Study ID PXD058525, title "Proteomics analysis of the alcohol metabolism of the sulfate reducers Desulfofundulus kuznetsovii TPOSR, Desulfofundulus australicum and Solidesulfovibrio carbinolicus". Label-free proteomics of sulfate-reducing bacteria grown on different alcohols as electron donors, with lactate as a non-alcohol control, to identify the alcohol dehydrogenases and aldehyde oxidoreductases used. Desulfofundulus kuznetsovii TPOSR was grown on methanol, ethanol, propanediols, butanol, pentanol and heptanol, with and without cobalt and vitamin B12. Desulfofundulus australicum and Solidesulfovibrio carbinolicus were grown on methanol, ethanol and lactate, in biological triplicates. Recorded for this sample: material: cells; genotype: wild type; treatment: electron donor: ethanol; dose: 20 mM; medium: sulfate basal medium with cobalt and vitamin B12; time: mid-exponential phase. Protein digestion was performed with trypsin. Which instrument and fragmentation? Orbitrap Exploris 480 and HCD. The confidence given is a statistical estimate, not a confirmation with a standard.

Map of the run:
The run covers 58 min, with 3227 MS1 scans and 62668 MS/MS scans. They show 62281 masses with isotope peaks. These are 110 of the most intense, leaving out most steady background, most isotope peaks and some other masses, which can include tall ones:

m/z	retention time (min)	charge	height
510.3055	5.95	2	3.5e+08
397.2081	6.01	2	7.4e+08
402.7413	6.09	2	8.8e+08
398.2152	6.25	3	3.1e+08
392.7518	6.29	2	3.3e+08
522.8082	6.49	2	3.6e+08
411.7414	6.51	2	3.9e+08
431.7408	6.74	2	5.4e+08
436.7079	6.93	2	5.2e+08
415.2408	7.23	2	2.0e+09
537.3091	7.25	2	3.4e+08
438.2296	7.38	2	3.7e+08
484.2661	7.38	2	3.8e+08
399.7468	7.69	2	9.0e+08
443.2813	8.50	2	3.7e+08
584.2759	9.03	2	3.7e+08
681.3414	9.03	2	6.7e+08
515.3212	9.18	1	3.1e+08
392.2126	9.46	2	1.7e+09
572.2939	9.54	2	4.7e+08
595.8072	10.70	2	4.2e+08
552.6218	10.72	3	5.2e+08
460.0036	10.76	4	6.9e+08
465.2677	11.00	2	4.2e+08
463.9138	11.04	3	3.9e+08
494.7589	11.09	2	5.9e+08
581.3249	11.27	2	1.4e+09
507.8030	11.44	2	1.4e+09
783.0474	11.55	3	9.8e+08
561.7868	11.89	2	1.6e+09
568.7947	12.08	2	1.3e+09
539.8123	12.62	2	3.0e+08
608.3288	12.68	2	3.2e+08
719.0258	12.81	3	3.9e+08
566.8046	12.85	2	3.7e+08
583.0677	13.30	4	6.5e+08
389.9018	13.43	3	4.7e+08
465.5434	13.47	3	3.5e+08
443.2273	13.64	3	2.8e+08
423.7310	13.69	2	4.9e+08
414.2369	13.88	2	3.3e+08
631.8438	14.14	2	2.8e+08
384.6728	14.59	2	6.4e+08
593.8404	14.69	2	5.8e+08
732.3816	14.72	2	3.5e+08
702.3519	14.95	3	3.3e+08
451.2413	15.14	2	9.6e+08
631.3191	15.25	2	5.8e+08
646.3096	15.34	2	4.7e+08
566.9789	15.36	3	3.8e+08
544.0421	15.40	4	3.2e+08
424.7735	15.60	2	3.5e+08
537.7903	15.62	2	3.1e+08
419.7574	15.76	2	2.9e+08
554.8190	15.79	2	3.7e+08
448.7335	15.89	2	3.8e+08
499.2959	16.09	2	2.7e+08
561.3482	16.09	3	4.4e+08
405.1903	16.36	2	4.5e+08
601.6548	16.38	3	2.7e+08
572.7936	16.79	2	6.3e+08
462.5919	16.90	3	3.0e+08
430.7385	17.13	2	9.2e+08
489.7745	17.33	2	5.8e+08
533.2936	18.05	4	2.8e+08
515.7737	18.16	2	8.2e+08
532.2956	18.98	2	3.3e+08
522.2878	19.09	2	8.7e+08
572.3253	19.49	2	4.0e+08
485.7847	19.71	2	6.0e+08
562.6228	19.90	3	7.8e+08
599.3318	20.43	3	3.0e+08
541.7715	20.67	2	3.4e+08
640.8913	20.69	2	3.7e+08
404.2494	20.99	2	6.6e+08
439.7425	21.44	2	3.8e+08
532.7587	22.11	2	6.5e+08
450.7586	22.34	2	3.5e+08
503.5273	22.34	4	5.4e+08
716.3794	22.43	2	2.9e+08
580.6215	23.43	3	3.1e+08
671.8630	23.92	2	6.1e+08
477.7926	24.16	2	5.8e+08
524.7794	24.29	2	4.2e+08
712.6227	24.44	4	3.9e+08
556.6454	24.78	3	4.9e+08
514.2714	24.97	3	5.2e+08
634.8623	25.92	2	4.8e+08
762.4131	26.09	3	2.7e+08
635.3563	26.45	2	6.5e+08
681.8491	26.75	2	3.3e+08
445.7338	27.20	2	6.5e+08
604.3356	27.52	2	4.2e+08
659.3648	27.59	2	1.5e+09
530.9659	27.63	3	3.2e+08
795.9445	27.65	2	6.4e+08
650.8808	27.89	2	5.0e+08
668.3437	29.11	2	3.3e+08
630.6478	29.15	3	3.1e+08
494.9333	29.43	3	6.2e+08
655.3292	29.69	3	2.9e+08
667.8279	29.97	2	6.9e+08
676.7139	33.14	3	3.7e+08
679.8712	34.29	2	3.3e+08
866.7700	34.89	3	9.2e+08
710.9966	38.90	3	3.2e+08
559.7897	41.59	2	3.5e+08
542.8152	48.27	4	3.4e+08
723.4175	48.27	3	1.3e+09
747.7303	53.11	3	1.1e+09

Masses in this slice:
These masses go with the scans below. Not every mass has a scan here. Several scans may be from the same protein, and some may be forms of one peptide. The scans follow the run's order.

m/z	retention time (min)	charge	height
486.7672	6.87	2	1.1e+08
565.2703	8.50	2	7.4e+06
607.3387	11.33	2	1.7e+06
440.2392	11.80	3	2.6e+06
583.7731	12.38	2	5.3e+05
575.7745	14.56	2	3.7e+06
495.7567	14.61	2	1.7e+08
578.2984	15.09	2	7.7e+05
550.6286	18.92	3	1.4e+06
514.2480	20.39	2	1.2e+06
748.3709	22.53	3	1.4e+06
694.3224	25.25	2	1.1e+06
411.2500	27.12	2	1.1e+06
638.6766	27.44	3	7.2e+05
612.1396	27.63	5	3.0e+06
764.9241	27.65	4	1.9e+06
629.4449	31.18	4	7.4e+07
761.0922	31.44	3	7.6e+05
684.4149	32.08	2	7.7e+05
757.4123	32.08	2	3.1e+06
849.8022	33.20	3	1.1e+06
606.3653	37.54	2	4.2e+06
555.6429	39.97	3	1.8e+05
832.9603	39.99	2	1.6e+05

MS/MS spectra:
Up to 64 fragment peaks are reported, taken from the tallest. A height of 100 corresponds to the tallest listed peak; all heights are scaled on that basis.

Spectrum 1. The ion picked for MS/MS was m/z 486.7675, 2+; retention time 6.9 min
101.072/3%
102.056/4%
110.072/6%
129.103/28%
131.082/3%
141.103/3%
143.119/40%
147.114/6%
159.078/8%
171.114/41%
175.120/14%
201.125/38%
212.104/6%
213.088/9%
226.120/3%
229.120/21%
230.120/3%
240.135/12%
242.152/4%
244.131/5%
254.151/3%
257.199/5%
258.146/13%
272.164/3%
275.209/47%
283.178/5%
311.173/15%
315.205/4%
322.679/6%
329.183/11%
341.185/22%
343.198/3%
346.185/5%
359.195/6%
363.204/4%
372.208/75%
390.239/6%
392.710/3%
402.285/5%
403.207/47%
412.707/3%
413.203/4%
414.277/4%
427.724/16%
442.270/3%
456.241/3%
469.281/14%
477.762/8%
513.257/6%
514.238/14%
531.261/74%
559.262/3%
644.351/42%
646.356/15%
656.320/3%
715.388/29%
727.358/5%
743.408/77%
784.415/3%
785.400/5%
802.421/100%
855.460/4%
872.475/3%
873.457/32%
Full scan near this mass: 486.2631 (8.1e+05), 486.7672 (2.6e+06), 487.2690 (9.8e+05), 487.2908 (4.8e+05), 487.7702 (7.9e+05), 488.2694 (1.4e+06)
Peptide candidates:
1) VASAIQGGNR	99%
From: Hydrogenase iron-sulfur subunit (C3Y92_00570, A0A4P6HF81, Solidesulfovibrio carbinolicus)
Fragment annotation:
101.072: imm. Q
131.082: internal AS-CO
143.119: a2
159.078: internal AS
171.114: b2
175.120: y1
240.135: b3-H2O
242.152: internal IQ
254.151: internal SAI-H2O
258.146: b3
272.164: internal SAI
311.173: b4-H2O
322.679: y6++
329.183: b4
343.198: internal ASAI
346.185: y3
392.710: y8-H2O++
403.207: y4
442.270: b5
477.762: p-H2O++
514.238: y5-NH3
531.261: y5
644.351: y6
715.388: y7
784.415: y8-H2O
785.400: y8-NH3
802.421: y8
873.457: y9

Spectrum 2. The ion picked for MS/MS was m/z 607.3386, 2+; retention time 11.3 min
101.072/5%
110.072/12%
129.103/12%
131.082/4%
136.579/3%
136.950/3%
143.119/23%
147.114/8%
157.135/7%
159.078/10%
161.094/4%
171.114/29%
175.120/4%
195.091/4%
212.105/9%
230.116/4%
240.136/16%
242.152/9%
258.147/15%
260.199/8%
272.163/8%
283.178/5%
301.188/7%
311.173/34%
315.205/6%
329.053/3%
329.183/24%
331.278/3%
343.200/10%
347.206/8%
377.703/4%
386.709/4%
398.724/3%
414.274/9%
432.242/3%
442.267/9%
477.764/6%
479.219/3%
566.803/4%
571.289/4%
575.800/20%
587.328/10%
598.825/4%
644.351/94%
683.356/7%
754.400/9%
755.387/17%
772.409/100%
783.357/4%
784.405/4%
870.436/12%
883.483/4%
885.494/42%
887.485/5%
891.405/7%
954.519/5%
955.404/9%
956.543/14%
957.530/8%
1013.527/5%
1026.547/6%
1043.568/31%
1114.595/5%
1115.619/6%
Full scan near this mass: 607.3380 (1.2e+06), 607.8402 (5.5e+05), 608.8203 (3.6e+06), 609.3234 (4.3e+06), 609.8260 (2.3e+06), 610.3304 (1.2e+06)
Against scan 1, this peptide measures about 241.14 Da heavier. Shared peaks include that scan's b2, b3, b4 and b5. Shifted by that mass: that scan's y3 to 587.328 (y6 here), y4 to 644.351 (y7 here), y5 to 772.409 (y8 here), y6 to 885.494 (y9 here), y7 to 956.543 (y10 here).
Peptide candidates:
1) VASAIQGGNRVAA	99%
From: Hydrogenase iron-sulfur subunit (C3Y92_00570, A0A4P6HF81, Solidesulfovibrio carbinolicus)
Fragment annotation:
101.072: imm. Q
131.082: internal AS-CO
143.119: a2
159.078: internal AS
161.094: y2
171.114: b2
212.105: internal ASA-H2O
230.116: internal ASA
240.136: b3-H2O
242.152: y3-H2O
258.147: b3
272.163: internal SAI
301.188: a4
311.173: b4-H2O
329.183: b4
343.200: internal ASAI
386.709: y8++
414.274: a5
442.267: b5
477.764: b10++
587.328: y6
598.825: p-NH3++
644.351: y7
755.387: y8-NH3
772.409: y8
885.494: y9
954.519: b10
956.543: y10
1026.547: y11-NH3
1043.568: y11
1114.595: y12

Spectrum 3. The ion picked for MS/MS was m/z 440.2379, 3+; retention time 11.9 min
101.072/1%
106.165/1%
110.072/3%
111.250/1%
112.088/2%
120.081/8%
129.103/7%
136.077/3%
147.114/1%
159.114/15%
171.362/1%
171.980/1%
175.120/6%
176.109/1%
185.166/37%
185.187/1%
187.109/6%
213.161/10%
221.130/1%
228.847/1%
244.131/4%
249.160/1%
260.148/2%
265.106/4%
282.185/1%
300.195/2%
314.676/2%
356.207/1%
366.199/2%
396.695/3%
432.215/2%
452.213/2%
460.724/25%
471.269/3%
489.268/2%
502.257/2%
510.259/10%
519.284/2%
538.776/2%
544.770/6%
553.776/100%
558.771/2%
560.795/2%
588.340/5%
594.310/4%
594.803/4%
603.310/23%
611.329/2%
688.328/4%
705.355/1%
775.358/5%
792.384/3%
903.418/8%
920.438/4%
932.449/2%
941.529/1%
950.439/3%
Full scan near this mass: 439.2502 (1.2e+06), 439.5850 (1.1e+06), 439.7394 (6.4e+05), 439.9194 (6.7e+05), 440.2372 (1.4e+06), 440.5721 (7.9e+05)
Peptide candidates:
1) IVSVGASGEMGRR	99%
From: Iron transporter FeoA (C3Y92_08995, A0A4P6HJG9, Solidesulfovibrio carbinolicus)
Fragment annotation:
112.088: imm. R-NH3
159.114: internal VS-CO
175.120: y1
185.166: a2
187.109: internal VS
213.161: b2
244.131: internal SVG
260.148: y4++
282.185: b3-H2O
300.195: b3
396.695: y7++
432.215: y8++
452.213: y9-NH3++
460.724: y9++
502.257: y4-NH3
510.259: y10++
519.284: y4
544.770: y11-H2O++
553.776: y11++
594.310: y12-H2O++
594.803: y12-NH3++
603.310: y12++
688.328: y6-NH3
705.355: y6
775.358: y7-NH3
792.384: y7
903.418: y9-NH3
920.438: y9

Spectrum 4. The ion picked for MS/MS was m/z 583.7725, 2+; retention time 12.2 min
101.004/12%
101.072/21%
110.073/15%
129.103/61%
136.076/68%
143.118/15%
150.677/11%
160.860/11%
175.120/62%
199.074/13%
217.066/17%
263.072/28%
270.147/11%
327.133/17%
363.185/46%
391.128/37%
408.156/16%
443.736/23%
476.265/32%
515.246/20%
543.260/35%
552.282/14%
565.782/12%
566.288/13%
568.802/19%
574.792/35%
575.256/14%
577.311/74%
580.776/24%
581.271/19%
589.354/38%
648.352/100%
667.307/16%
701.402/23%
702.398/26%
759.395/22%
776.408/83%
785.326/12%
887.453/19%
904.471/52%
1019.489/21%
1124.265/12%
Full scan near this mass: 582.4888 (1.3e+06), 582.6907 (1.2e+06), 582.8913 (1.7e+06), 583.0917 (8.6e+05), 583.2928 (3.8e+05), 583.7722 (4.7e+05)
Peptide candidates:
1) M[+15.9949]DQQATIGMR	99%
From: Iron transporter FeoA (C3Y92_08995, A0A4P6HJG9, Solidesulfovibrio carbinolicus)
Fragment annotation:
101.072: imm. Q
175.120: y1
263.072: b2
327.133: b3-CH4SO
363.185: y3
391.128: b3
443.736: y8-H2O++
476.265: y4
575.256: p-NH3++
577.311: y5
648.352: y6
759.395: y7-NH3
776.408: y7
887.453: y8-NH3
904.471: y8
1019.489: y9

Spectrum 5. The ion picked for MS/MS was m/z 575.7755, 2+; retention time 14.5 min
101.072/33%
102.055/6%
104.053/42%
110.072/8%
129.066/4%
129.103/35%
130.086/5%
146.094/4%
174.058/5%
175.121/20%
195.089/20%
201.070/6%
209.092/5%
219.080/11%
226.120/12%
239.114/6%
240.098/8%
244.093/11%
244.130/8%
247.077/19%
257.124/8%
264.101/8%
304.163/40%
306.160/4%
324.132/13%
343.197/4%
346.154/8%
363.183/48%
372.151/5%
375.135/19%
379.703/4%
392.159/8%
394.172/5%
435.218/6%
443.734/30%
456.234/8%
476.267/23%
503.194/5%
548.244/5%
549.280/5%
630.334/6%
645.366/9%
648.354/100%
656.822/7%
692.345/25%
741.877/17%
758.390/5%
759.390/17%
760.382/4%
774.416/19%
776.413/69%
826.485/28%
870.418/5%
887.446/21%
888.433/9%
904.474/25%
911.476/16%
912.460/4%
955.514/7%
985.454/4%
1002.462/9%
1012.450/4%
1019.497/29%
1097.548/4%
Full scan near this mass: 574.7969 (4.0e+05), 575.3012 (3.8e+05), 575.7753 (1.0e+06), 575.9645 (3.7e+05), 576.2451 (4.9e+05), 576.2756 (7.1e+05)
Compared with scan 4, the neutral mass is about 15.99 Da lighter. Shared peaks include that scan's y1, y3, y4, y6, y7, y8 and y9. Shifted by that mass: scan 4's b2 to 247.077, b3 to 375.135.
Peptide candidates:
1) MDQQATIGMR	99%
From: Iron transporter FeoA (C3Y92_08995, A0A4P6HJG9, Solidesulfovibrio carbinolicus)
Fragment annotation:
101.072: imm. Q
104.053: imm. M
175.121: y1
219.080: a2
244.093: internal DQ
247.077: b2
257.124: internal QQ
306.160: y2
346.154: y3-NH3
363.183: y3
372.151: internal DQQ
375.135: b3
379.703: y7-H2O++
443.734: y8-H2O++
476.267: y4
503.194: b4
630.334: y6-H2O
648.354: y6
759.390: y7-NH3
776.413: y7
887.446: y8-NH3
904.474: y8
1002.462: y9-NH3
1019.497: y9
Likely also present: DKVASQWHEATAQVR [z=3] - b2 244.130, b3 343.197, y7 774.416, y8 911.476, y9 1097.548

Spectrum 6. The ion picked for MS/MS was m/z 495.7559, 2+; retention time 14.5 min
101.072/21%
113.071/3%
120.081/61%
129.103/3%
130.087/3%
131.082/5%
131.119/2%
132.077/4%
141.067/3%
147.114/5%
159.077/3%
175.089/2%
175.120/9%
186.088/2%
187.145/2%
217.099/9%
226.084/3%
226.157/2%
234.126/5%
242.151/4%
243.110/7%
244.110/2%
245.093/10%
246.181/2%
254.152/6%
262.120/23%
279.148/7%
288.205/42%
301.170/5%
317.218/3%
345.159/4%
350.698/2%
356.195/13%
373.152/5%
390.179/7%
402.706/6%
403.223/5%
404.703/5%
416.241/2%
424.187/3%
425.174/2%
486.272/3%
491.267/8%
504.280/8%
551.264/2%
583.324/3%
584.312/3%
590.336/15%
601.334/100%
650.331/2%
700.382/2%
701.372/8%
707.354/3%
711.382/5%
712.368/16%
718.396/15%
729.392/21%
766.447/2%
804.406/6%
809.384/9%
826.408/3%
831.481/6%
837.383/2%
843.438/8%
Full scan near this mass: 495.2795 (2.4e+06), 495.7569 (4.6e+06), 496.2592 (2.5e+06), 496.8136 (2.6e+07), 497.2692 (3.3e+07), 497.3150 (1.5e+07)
Peptide candidates:
1) FNQPTDLR	99%
From: Hydrogenase iron-sulfur subunit (C3Y92_00570, A0A4P6HF81, Solidesulfovibrio carbinolicus)
Fragment annotation:
101.072: imm. Q
120.081: imm. F
175.120: y1
234.126: a2
243.110: internal NQ
244.110: b2-H2O
245.093: b2-NH3
262.120: b2
288.205: y2
301.170: y5++
356.195: y6-H2O++
373.152: b3-NH3
390.179: b3
486.272: y4-H2O
504.280: y4
583.324: y5-H2O
584.312: y5-NH3
601.334: y5
711.382: y6-H2O
712.368: y6-NH3
729.392: y6
826.408: y7-NH3
843.438: y7

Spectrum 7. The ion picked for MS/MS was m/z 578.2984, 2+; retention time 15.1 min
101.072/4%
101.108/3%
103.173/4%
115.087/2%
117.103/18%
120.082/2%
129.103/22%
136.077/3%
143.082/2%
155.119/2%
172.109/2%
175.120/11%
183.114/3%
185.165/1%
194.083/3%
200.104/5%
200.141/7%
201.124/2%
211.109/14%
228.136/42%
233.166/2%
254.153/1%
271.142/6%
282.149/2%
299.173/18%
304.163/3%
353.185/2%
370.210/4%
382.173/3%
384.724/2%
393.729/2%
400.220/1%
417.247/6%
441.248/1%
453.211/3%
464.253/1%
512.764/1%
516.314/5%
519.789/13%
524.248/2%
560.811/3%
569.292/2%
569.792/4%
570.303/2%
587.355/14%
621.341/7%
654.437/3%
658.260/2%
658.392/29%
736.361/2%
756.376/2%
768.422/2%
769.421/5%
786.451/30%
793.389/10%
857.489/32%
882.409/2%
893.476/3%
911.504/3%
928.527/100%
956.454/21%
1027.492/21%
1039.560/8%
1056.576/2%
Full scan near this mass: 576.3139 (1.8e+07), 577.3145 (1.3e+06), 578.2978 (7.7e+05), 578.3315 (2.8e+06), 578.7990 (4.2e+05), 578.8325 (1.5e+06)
Peptide candidates:
1) KAYGDFEAVR	99%
From: ABC transporter (C3Y92_01235, A0A4P6HGR3, Solidesulfovibrio carbinolicus)
Fragment annotation:
101.108: a1
120.082: imm. F
136.077: imm. Y
175.120: y1
183.114: b2-NH3
200.141: b2
569.292: p-H2O++
621.341: y5
736.361: y6
793.389: y7
882.409: b8
956.454: y8
1027.492: y9
Likely also present: VQAAQAAVLER [z=2] - b2 228.136, b3 299.173, y2 304.163, b4 370.210, y3 417.247, y4 516.314, y5 587.355, y6 658.392, y7 786.451, y8 857.489, y9 928.527

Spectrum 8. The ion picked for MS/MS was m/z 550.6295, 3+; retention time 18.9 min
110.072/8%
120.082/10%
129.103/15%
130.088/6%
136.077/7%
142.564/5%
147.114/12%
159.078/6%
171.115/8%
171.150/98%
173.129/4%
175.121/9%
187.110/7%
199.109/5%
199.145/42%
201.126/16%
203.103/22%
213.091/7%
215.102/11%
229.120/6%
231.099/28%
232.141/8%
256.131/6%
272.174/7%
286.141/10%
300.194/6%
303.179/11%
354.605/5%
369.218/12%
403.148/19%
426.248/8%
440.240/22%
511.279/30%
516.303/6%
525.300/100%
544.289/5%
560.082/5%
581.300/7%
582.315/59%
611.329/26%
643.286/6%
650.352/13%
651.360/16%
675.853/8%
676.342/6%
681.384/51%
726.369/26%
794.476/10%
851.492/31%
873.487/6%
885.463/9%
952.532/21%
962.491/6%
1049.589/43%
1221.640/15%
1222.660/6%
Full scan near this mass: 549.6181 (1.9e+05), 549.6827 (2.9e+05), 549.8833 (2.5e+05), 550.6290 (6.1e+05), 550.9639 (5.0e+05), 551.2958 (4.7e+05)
Peptide candidates:
1) VVTEGDPTGLVAAHAGR	99%
From: ABC transporter (C3Y92_01235, A0A4P6HGR3, Solidesulfovibrio carbinolicus)
Fragment annotation:
110.072: imm. H
159.078: internal TG
171.115: internal GL
171.150: a2
173.129: internal VT-CO
175.121: y1
199.109: internal PT
199.145: b2
201.126: internal VT
203.103: internal TE-CO
213.091: internal DP
231.099: internal TE
232.141: y2
256.131: internal PTG
300.194: b3
303.179: y3
369.218: internal PTGL
403.148: internal TEGD
426.248: y9++
440.240: y4
511.279: y5
525.300: y11++
582.315: y6
611.329: y13++
675.853: y14++
681.384: y7
726.369: y15++
794.476: y8
851.492: y9
952.532: y10
1049.589: y11
1221.640: y13

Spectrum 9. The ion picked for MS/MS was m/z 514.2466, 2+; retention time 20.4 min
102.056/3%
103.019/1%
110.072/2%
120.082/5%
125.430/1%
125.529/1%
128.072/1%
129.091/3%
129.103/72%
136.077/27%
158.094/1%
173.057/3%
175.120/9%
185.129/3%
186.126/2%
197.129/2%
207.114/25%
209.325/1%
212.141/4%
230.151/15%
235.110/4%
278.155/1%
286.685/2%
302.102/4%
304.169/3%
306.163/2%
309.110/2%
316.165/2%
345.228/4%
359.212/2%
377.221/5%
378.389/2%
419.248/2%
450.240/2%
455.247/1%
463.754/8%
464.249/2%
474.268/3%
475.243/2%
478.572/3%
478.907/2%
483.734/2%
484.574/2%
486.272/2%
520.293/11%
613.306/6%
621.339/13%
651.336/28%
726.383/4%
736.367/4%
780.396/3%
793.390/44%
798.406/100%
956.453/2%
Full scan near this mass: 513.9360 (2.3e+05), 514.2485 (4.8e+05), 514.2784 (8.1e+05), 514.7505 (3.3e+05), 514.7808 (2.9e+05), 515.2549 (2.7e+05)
Relative to scan 7, this peptide measures about 128.10 Da lighter. Recurring here: scan 7's y1, y5, y6, y7 and y8.
Peptide candidates:
1) AYGDFEAVR	90%
From: ABC transporter (C3Y92_01235, A0A4P6HGR3, Solidesulfovibrio carbinolicus)
Fragment annotation:
102.056: imm. E
120.082: imm. F
136.077: imm. Y
158.094: y1-NH3
175.120: y1
207.114: a2
235.110: b2
345.228: y3
474.268: y4
621.339: y5
736.367: y6
793.390: y7
956.453: y8
Likely also present: TKFMTLMR [z=2] - b2 230.151, y2 306.163, b3 377.221, y3 419.248, y4 520.293, y5 651.336, y6 798.406

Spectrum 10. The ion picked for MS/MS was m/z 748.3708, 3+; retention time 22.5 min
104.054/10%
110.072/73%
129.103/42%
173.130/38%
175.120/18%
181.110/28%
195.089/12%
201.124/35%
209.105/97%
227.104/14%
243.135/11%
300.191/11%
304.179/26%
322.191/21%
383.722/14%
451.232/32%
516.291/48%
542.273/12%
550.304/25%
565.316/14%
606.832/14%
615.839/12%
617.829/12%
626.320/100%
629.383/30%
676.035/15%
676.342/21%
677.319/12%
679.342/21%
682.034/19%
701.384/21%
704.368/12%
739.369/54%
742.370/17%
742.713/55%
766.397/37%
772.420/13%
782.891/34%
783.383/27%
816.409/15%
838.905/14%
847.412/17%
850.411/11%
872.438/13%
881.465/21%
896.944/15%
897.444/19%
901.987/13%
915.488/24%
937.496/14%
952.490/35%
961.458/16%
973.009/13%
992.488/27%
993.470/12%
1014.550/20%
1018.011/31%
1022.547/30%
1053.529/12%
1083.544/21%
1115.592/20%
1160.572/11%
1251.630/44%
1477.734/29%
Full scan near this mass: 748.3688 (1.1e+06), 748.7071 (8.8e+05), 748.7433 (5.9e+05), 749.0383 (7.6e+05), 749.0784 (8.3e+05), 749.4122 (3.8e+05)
Peptide candidates:
1) HALEVESPEPAMADHLAAAGAR	99%
From: ABC transporter (C3Y92_01235, A0A4P6HGR3, Solidesulfovibrio carbinolicus)
Fragment annotation:
104.054: imm. M
110.072: imm. H
175.120: y1
181.110: a2
209.105: b2
227.104: internal PE
243.135: internal LE
304.179: b3-H2O
322.191: b3
383.722: y8++
451.232: b4
516.291: y6
542.273: y11++
550.304: b5
626.320: y13++
629.383: y7
679.342: b6
739.369: y15++
742.370: p-H2O+++
782.891: y16++
838.905: y17-NH3++
847.412: y17++
881.465: y9
896.944: y18++
897.444: y18++ M+1
952.490: y10
961.458: y19++
992.488: b9
1018.011: y20++
1053.529: y21++
1083.544: y11
1160.572: b11
1251.630: y13
1477.734: y15

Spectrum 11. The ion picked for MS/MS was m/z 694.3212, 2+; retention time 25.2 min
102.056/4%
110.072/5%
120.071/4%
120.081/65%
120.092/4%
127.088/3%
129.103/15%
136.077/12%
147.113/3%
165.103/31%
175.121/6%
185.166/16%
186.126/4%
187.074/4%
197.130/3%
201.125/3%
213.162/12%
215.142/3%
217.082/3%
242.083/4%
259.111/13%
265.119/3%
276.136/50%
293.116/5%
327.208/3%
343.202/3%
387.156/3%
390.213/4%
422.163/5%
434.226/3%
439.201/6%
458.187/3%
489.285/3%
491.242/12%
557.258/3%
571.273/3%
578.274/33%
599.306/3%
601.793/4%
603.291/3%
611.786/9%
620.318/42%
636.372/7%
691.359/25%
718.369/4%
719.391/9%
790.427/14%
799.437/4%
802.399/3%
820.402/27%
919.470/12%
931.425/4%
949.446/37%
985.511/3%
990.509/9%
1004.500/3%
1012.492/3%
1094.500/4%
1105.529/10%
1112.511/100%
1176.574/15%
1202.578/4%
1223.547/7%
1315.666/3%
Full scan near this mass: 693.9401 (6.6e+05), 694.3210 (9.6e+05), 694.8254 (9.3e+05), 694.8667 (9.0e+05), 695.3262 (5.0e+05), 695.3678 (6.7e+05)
Peptide candidates:
1) FQYEELSGGMAR	99%
From: ABC transporter (C3Y92_01235, A0A4P6HGR3, Solidesulfovibrio carbinolicus)
Fragment annotation:
102.056: imm. E
120.081: imm. F
136.077: imm. Y
175.121: y1
201.125: internal LS
259.111: b2-NH3
265.119: internal YE-CO
276.136: b2
293.116: internal YE
439.201: b3
491.242: y5
578.274: y6
611.786: y11-H2O++
691.359: y7
802.399: y8-H2O
820.402: y8
949.446: y9
1094.500: y10-H2O
1112.511: y10
1223.547: y11-NH3
Likely also present: VLADAEAVPGFSGR [z=2] - b2 213.162, b6 599.306, y6 620.318, y7 719.391, y8 790.427, y9 919.470, y10 990.509, y11 1105.529, y12 1176.574

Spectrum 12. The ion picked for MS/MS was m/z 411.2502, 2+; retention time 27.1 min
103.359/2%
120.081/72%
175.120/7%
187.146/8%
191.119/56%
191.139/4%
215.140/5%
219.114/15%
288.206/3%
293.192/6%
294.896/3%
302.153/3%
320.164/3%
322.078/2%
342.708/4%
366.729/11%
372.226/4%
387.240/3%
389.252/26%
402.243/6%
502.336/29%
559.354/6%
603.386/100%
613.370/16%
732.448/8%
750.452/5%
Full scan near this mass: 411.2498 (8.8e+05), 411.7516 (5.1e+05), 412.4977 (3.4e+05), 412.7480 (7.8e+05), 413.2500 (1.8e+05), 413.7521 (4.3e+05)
Peptide candidates:
1) AFTLTLR	99%
From: Iron transporter FeoA (C3Y92_08995, A0A4P6HJG9, Solidesulfovibrio carbinolicus)
Fragment annotation:
120.081: imm. F
175.120: y1
187.146: internal TL-CO
191.119: a2
215.140: internal TL
219.114: b2
288.206: y2
293.192: y5-H2O++
302.153: b3-H2O
320.164: b3
366.729: y6-H2O++
372.226: y3-NH3
389.252: y3
402.243: p-H2O++
502.336: y4
603.386: y5
732.448: y6-H2O
750.452: y6

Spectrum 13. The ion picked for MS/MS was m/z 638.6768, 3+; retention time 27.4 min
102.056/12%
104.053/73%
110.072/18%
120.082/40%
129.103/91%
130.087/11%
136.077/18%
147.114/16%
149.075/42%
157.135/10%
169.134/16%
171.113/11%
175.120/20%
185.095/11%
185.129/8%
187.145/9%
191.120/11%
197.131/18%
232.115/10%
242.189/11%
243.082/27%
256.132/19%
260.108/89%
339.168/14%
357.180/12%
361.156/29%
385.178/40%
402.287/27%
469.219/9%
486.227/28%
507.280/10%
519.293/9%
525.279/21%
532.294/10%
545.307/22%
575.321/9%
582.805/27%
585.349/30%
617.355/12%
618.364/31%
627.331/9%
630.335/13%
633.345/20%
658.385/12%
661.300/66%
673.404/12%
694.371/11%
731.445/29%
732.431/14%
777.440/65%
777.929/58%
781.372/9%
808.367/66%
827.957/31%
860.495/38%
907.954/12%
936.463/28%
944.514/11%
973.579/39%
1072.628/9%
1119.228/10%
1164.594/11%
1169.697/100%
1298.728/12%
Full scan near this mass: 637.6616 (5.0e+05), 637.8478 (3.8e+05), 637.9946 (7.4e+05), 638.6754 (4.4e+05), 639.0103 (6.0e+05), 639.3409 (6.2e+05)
Peptide candidates:
1) MQTPSAEPVLELTDVRK	99%
From: ABC transporter (C3Y92_01235, A0A4P6HGR3, Solidesulfovibrio carbinolicus)
Fragment annotation:
102.056: imm. E
104.053: imm. M
129.103: y1-H2O
130.087: y1-NH3
147.114: y1
169.134: internal PV-CO
185.095: internal PS
197.131: internal PV
232.115: a2
243.082: b2-NH3
256.132: internal PSA
260.108: b2
357.180: internal TPSA
361.156: b3
402.287: y3
585.349: y10++
618.364: y5
731.445: y6
777.440: y14++
827.957: y15++
860.495: y7
973.579: y8
1072.628: y9
1169.697: y10
1298.728: y11

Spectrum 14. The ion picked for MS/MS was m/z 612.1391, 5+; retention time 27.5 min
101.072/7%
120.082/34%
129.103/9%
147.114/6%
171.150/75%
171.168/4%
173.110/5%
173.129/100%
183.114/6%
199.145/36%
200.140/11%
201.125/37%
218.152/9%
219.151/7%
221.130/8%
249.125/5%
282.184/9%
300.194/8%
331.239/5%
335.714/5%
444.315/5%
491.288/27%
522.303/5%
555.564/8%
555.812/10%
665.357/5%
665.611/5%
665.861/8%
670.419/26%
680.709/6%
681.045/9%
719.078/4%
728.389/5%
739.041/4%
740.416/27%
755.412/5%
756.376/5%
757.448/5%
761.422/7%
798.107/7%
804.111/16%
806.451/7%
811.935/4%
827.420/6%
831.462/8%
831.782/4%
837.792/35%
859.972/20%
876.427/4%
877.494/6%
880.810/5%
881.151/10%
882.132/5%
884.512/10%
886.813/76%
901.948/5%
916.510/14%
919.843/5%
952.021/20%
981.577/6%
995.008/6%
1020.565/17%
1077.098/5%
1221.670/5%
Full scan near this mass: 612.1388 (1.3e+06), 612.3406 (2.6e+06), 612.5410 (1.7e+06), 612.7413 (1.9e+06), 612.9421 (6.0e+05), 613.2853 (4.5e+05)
Peptide candidates:
1) VVTVFTEQIHALGPATRHENVSPELLAK	99%
From: Hydrogenase iron-sulfur subunit (C3Y92_00570, A0A4P6HF81, Solidesulfovibrio carbinolicus)
Fragment annotation:
101.072: imm. Q
120.082: imm. F
129.103: y1-H2O
147.114: y1
171.150: a2
199.145: b2
200.140: y2-H2O
201.125: y2-NH3
218.152: y2
221.130: internal FT-CO
249.125: internal FT
282.184: b3-H2O
300.194: b3
331.239: y3
335.714: y6++
444.315: y4
670.419: y6
680.709: y19+++
681.045: y19+++ M+1
740.416: y7-NH3
757.448: y7
804.111: y22+++
831.462: y15++
837.792: y23+++
859.972: y16++
886.813: y24+++
916.510: y17++
919.843: y25+++
952.021: y18++
1020.565: y19++
1077.098: y20++

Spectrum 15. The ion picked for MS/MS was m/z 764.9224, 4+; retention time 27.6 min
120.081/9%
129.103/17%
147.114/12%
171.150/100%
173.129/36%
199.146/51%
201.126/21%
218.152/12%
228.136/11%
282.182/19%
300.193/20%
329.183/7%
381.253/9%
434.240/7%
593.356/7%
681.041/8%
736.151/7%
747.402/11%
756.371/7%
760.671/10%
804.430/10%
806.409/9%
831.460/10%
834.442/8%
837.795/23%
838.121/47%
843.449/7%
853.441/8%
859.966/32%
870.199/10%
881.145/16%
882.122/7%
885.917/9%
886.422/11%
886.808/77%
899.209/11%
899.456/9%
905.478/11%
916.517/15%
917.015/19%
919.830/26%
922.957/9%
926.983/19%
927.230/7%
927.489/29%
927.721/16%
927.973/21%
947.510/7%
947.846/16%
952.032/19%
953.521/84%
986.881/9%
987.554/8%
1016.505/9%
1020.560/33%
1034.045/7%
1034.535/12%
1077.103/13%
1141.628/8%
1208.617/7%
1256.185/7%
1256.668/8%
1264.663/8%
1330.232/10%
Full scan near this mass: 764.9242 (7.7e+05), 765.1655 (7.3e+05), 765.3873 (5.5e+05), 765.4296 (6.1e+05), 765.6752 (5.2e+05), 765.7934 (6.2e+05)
Same neutral mass as scan 14, at another charge and at about the same time. Recurring here: that scan's y16++, y17++, y18++, y19++, y20++, y23+++, y24+++ and y25+++.
Peptide candidates:
1) VVTVFTEQIHALGPATRHENVSPELLAK	90%
From: Hydrogenase iron-sulfur subunit (C3Y92_00570, A0A4P6HF81, Solidesulfovibrio carbinolicus)
Fragment annotation:
120.081: imm. F
129.103: y1-H2O
147.114: y1
171.150: a2
199.146: b2
201.126: y2-NH3
218.152: y2
282.182: b3-H2O
300.193: b3
381.253: b4-H2O
747.402: y13++
760.671: p-NH3++++
831.460: y15++
837.795: y23+++
859.966: y16++
886.808: y24+++
916.517: y17++
917.015: y17++ M+1
919.830: y25+++
952.032: y18++
953.521: y26+++
1020.560: y19++
1077.103: y20++
1141.628: b21-H2O++
1208.617: b11-NH3
1256.185: y23++

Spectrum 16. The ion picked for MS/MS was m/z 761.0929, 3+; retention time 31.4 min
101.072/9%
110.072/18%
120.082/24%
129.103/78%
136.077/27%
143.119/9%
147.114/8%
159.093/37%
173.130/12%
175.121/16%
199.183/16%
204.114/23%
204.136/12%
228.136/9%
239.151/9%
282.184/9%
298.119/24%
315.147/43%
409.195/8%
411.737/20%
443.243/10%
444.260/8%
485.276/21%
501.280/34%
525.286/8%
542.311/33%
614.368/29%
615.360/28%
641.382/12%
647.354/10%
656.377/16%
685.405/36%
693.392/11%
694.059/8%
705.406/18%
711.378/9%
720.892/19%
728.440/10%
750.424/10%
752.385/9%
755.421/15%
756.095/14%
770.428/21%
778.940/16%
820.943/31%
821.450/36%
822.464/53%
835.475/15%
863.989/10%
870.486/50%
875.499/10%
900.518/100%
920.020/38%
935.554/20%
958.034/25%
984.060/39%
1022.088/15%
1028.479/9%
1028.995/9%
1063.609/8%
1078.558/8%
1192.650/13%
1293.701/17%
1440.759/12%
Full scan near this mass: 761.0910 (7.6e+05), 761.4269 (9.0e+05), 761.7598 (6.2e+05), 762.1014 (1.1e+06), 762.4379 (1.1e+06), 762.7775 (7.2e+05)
Peptide candidates:
1) WQKVVTVFTEQIHALGPATR	99%
From: Hydrogenase iron-sulfur subunit (C3Y92_00570, A0A4P6HF81, Solidesulfovibrio carbinolicus)
Fragment annotation:
101.072: imm. Q
110.072: imm. H
120.082: imm. F
159.093: imm. W
175.121: y1
298.119: b2-NH3
315.147: b2
411.737: y8++
443.243: b3
444.260: y4
501.280: y5
525.286: b4-NH3
542.311: b4
614.368: y6
641.382: b5
647.354: y12++
656.377: y18+++
685.405: y7
720.892: y13++
755.421: p-NH3+++
770.428: y14++
820.943: y15++
821.450: y15++ M+1
822.464: y8
870.486: y16++
920.020: y17++
935.554: y9
984.060: y18++
1063.609: y10
1192.650: y11
1293.701: y12
1440.759: y13

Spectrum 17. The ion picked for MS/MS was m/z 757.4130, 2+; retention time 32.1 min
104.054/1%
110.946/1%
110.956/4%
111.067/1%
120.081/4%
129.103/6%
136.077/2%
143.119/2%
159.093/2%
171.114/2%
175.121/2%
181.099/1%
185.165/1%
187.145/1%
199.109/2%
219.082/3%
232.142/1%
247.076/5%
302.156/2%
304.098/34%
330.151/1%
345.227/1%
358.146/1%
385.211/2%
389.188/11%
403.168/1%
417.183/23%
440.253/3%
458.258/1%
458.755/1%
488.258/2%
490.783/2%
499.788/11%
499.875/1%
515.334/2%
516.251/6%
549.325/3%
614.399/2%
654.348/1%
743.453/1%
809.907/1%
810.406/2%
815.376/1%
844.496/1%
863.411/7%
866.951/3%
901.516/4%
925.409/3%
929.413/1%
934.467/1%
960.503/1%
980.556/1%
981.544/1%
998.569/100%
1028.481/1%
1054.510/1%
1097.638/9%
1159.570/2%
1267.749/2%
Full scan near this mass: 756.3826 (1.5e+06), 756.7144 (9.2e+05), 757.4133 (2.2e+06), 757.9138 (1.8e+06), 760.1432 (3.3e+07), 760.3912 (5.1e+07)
Peptide candidates:
1) DMGLVPGTEVAVIGR	99%
From: Iron transporter FeoA (C3Y92_08995, A0A4P6HJG9, Solidesulfovibrio carbinolicus)
Fragment annotation:
104.054: imm. M
143.119: internal GL-CO
171.114: internal GL
175.121: y1
219.082: a2
232.142: y2
247.076: b2
302.156: internal MGL
304.098: b3
345.227: y3
389.188: a4
417.183: b4
488.258: a5
490.783: y10-H2O++
499.788: y10++
515.334: y5
516.251: b5
549.325: y11++
614.399: y6
844.496: y8
901.516: y9
980.556: y10-H2O
981.544: y10-NH3
998.569: y10
1097.638: y11
1267.749: y13

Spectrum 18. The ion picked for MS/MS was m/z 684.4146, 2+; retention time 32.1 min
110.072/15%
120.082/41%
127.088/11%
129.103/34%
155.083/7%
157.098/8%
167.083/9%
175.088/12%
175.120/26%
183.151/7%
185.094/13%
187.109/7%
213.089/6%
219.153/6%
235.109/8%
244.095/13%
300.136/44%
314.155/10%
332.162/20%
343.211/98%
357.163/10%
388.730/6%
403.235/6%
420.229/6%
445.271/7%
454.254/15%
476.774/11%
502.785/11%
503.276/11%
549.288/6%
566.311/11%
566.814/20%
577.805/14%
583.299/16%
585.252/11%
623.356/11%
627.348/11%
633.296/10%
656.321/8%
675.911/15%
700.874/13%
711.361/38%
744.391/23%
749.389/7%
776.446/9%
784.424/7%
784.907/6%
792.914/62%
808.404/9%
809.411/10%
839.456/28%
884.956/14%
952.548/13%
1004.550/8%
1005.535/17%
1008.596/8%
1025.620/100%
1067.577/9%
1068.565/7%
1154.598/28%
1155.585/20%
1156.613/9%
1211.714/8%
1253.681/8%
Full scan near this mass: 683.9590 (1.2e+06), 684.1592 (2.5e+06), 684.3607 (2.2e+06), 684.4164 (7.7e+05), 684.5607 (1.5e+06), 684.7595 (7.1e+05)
Peptide candidates:
1) RFLPILGIDPAR	80%
From: Hydrogenase iron-sulfur subunit (C3Y92_00570, A0A4P6HF81, Solidesulfovibrio carbinolicus), if the peptide is right
Fragment annotation:
120.082: imm. F
175.120: y1
343.211: y3
675.911: p-NH3++
1008.596: b9-NH3
1025.620: b9
1211.714: y11

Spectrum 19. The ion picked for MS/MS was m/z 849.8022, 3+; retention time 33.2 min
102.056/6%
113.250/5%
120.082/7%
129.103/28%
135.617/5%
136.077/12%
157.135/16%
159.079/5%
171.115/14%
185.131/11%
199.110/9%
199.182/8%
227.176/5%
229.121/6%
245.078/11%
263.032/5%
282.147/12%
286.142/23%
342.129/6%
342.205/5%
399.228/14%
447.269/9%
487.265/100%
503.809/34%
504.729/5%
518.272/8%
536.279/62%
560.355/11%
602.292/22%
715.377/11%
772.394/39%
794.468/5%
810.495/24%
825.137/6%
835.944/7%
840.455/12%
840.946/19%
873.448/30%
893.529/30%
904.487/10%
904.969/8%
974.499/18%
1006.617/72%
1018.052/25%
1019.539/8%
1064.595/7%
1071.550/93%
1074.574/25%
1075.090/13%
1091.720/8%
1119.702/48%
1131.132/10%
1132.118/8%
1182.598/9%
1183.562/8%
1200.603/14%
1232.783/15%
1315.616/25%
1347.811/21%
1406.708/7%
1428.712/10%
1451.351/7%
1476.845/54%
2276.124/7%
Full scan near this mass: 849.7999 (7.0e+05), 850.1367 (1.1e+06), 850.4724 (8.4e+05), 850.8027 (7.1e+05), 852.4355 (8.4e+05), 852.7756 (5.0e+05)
Peptide candidates:
1) AIVNRPELLILDEPTTGLDPQSR	99%
From: ABC transporter (C3Y92_01235, A0A4P6HGR3, Solidesulfovibrio carbinolicus)
Fragment annotation:
102.056: imm. E
157.135: a2
159.079: internal TG
171.115: internal GL
185.131: b2
199.110: internal PT
199.182: internal LL-CO
227.176: internal LL
229.121: internal LD
245.078: internal DE
286.142: internal GLD
342.205: internal ILD
447.269: b8++
487.265: y4
503.809: b9++
536.279: y10++
560.355: b10++
602.292: y5
715.377: y6
772.394: y7
873.448: y8
893.529: b8
974.499: y9
1006.617: b9
1071.550: y10
1119.702: b10
1182.598: y11-H2O
1183.562: y11-NH3
1200.603: y11
1232.783: b11
1315.616: y12
1347.811: b12
1428.712: y13
1476.845: b13

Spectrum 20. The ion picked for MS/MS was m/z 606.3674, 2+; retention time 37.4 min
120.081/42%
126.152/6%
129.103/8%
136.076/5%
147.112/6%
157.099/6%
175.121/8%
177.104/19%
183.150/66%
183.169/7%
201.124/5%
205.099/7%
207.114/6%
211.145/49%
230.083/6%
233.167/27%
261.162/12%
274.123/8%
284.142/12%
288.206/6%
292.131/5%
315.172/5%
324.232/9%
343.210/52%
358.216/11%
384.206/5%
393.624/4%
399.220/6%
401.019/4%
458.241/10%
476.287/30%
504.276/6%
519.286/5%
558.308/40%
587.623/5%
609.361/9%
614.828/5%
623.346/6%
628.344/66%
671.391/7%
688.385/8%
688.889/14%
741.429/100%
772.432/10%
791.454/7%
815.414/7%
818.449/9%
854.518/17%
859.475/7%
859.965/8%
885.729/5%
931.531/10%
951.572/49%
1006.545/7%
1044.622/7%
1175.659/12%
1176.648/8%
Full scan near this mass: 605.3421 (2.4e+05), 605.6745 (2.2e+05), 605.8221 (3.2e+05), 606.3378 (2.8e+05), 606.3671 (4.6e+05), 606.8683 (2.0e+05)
Peptide candidates:
1) FLPILGIDPAR	99%
From: Hydrogenase iron-sulfur subunit (C3Y92_00570, A0A4P6HF81, Solidesulfovibrio carbinolicus)
Fragment annotation:
120.081: imm. F
175.121: y1
183.150: internal LP-CO
211.145: internal LP
233.167: a2
261.162: b2
324.232: internal LPI
343.210: y3
358.216: b3
458.241: y4
476.287: y9++
609.361: internal PILGID
628.344: y6
741.429: y7
854.518: y8
951.572: y9

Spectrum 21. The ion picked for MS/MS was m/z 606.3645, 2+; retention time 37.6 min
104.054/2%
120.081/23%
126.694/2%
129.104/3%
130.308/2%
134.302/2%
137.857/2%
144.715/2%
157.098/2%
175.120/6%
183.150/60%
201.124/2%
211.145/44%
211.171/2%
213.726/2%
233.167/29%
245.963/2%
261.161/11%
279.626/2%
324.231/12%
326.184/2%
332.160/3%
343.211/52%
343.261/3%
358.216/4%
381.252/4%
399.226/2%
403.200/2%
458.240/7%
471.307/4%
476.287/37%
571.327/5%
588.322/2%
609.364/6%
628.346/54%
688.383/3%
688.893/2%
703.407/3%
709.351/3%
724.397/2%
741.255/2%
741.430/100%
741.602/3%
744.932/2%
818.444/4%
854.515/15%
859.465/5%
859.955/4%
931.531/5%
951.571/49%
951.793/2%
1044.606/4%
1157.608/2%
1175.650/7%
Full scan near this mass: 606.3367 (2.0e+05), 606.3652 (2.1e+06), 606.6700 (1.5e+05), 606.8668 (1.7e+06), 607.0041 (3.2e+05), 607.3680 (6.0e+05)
The same precursor as scan 20 and at about the same time. The peaks in common include scan 20's y1, y3, y4, y6, y7, y8, y9 and y9++.
Peptide candidates:
1) FLPILGIDPAR	99%
From: Hydrogenase iron-sulfur subunit (C3Y92_00570, A0A4P6HF81, Solidesulfovibrio carbinolicus)
Fragment annotation:
120.081: imm. F
175.120: y1
183.150: internal LP-CO
211.145: internal LP
233.167: a2
261.161: b2
324.231: internal LPI
326.184: y3-NH3
343.211: y3
358.216: b3
381.252: internal PILG
399.226: internal LGID
458.240: y4
476.287: y9++
571.327: y5
609.364: internal PILGID
628.346: y6
724.397: y7-NH3
741.430: y7
854.515: y8
951.571: y9
Likely also present: VGGDISIMLLDKASLER [z=3] - b2 157.098, y7 818.444, y8 931.531, y9 1044.606, y10 1175.650

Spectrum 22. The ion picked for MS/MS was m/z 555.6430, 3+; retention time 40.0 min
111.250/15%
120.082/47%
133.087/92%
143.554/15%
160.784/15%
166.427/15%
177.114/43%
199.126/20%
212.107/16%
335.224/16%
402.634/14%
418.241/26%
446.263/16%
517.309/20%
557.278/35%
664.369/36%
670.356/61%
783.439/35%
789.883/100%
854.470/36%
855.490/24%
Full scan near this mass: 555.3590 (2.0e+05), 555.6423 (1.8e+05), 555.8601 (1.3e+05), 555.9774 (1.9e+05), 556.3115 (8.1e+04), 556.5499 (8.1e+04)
Peptide candidates:
1) ARAEELLAFFALEGK	90%
From: ABC transporter (C3Y92_01235, A0A4P6HGR3, Solidesulfovibrio carbinolicus)
Fragment annotation:
120.082: imm. F
446.263: y4
664.369: y6
670.356: b6
783.439: b7
854.470: b8

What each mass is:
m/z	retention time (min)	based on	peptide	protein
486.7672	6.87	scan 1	VASAIQGGNR	Hydrogenase iron-sulfur subunit (A0A4P6HF81)
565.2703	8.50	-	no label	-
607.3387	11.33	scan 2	VASAIQGGNRVAA	Hydrogenase iron-sulfur subunit (A0A4P6HF81)
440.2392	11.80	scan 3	IVSVGASGEMGRR	Iron transporter FeoA (A0A4P6HJG9)
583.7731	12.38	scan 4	M[+15.9949]DQQATIGMR	Iron transporter FeoA (A0A4P6HJG9)
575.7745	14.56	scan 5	MDQQATIGMR	Iron transporter FeoA (A0A4P6HJG9)
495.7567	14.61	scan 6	FNQPTDLR	Hydrogenase iron-sulfur subunit (A0A4P6HF81)
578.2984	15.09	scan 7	KAYGDFEAVR	ABC transporter (A0A4P6HGR3)
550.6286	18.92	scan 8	VVTEGDPTGLVAAHAGR	ABC transporter (A0A4P6HGR3)
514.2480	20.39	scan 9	AYGDFEAVR	ABC transporter (A0A4P6HGR3)
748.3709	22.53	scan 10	HALEVESPEPAMADHLAAAGAR	ABC transporter (A0A4P6HGR3)
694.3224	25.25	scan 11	FQYEELSGGMAR	ABC transporter (A0A4P6HGR3)
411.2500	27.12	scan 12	AFTLTLR	Iron transporter FeoA (A0A4P6HJG9)
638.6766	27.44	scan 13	MQTPSAEPVLELTDVRK	ABC transporter (A0A4P6HGR3)
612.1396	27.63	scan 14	VVTVFTEQIHALGPATRHENVSPELLAK	Hydrogenase iron-sulfur subunit (A0A4P6HF81)
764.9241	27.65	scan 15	VVTVFTEQIHALGPATRHENVSPELLAK	Hydrogenase iron-sulfur subunit (A0A4P6HF81)
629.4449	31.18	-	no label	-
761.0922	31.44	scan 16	WQKVVTVFTEQIHALGPATR	Hydrogenase iron-sulfur subunit (A0A4P6HF81)
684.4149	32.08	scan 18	RFLPILGIDPAR (uncertain)	Hydrogenase iron-sulfur subunit (A0A4P6HF81), if the peptide is right
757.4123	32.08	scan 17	DMGLVPGTEVAVIGR	Iron transporter FeoA (A0A4P6HJG9)
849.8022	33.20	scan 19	AIVNRPELLILDEPTTGLDPQSR	ABC transporter (A0A4P6HGR3)
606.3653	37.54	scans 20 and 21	FLPILGIDPAR	Hydrogenase iron-sulfur subunit (A0A4P6HF81)
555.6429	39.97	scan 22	ARAEELLAFFALEGK	ABC transporter (A0A4P6HGR3)
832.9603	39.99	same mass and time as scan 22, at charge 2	ARAEELLAFFALEGK	ABC transporter (A0A4P6HGR3)

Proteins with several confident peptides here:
- Scans 1, 2, 6, 14, 15, 16, 20 and 21: 6 peptides of Hydrogenase iron-sulfur subunit (C3Y92_00570, A0A4P6HF81, Solidesulfovibrio carbinolicus). These scans cover residues 32-39, 94-104 and 118-161 of its 161 residues. Scan 18 may belong here too.
- Scans 3, 4, 5, 12 and 17: 4 peptides of Iron transporter FeoA (C3Y92_08995, A0A4P6HJG9, Solidesulfovibrio carbinolicus). These scans cover residues 1-10, 20-32, 35-49 and 62-68 of its 80 residues.
- Scans 7, 8, 9, 10, 11, 13, 19 and 22: 8 peptides of ABC transporter (C3Y92_01235, A0A4P6HGR3, Solidesulfovibrio carbinolicus). These scans cover residues 1-26, 119-133, 136-147, 154-176 and 218-256 of its 307 residues.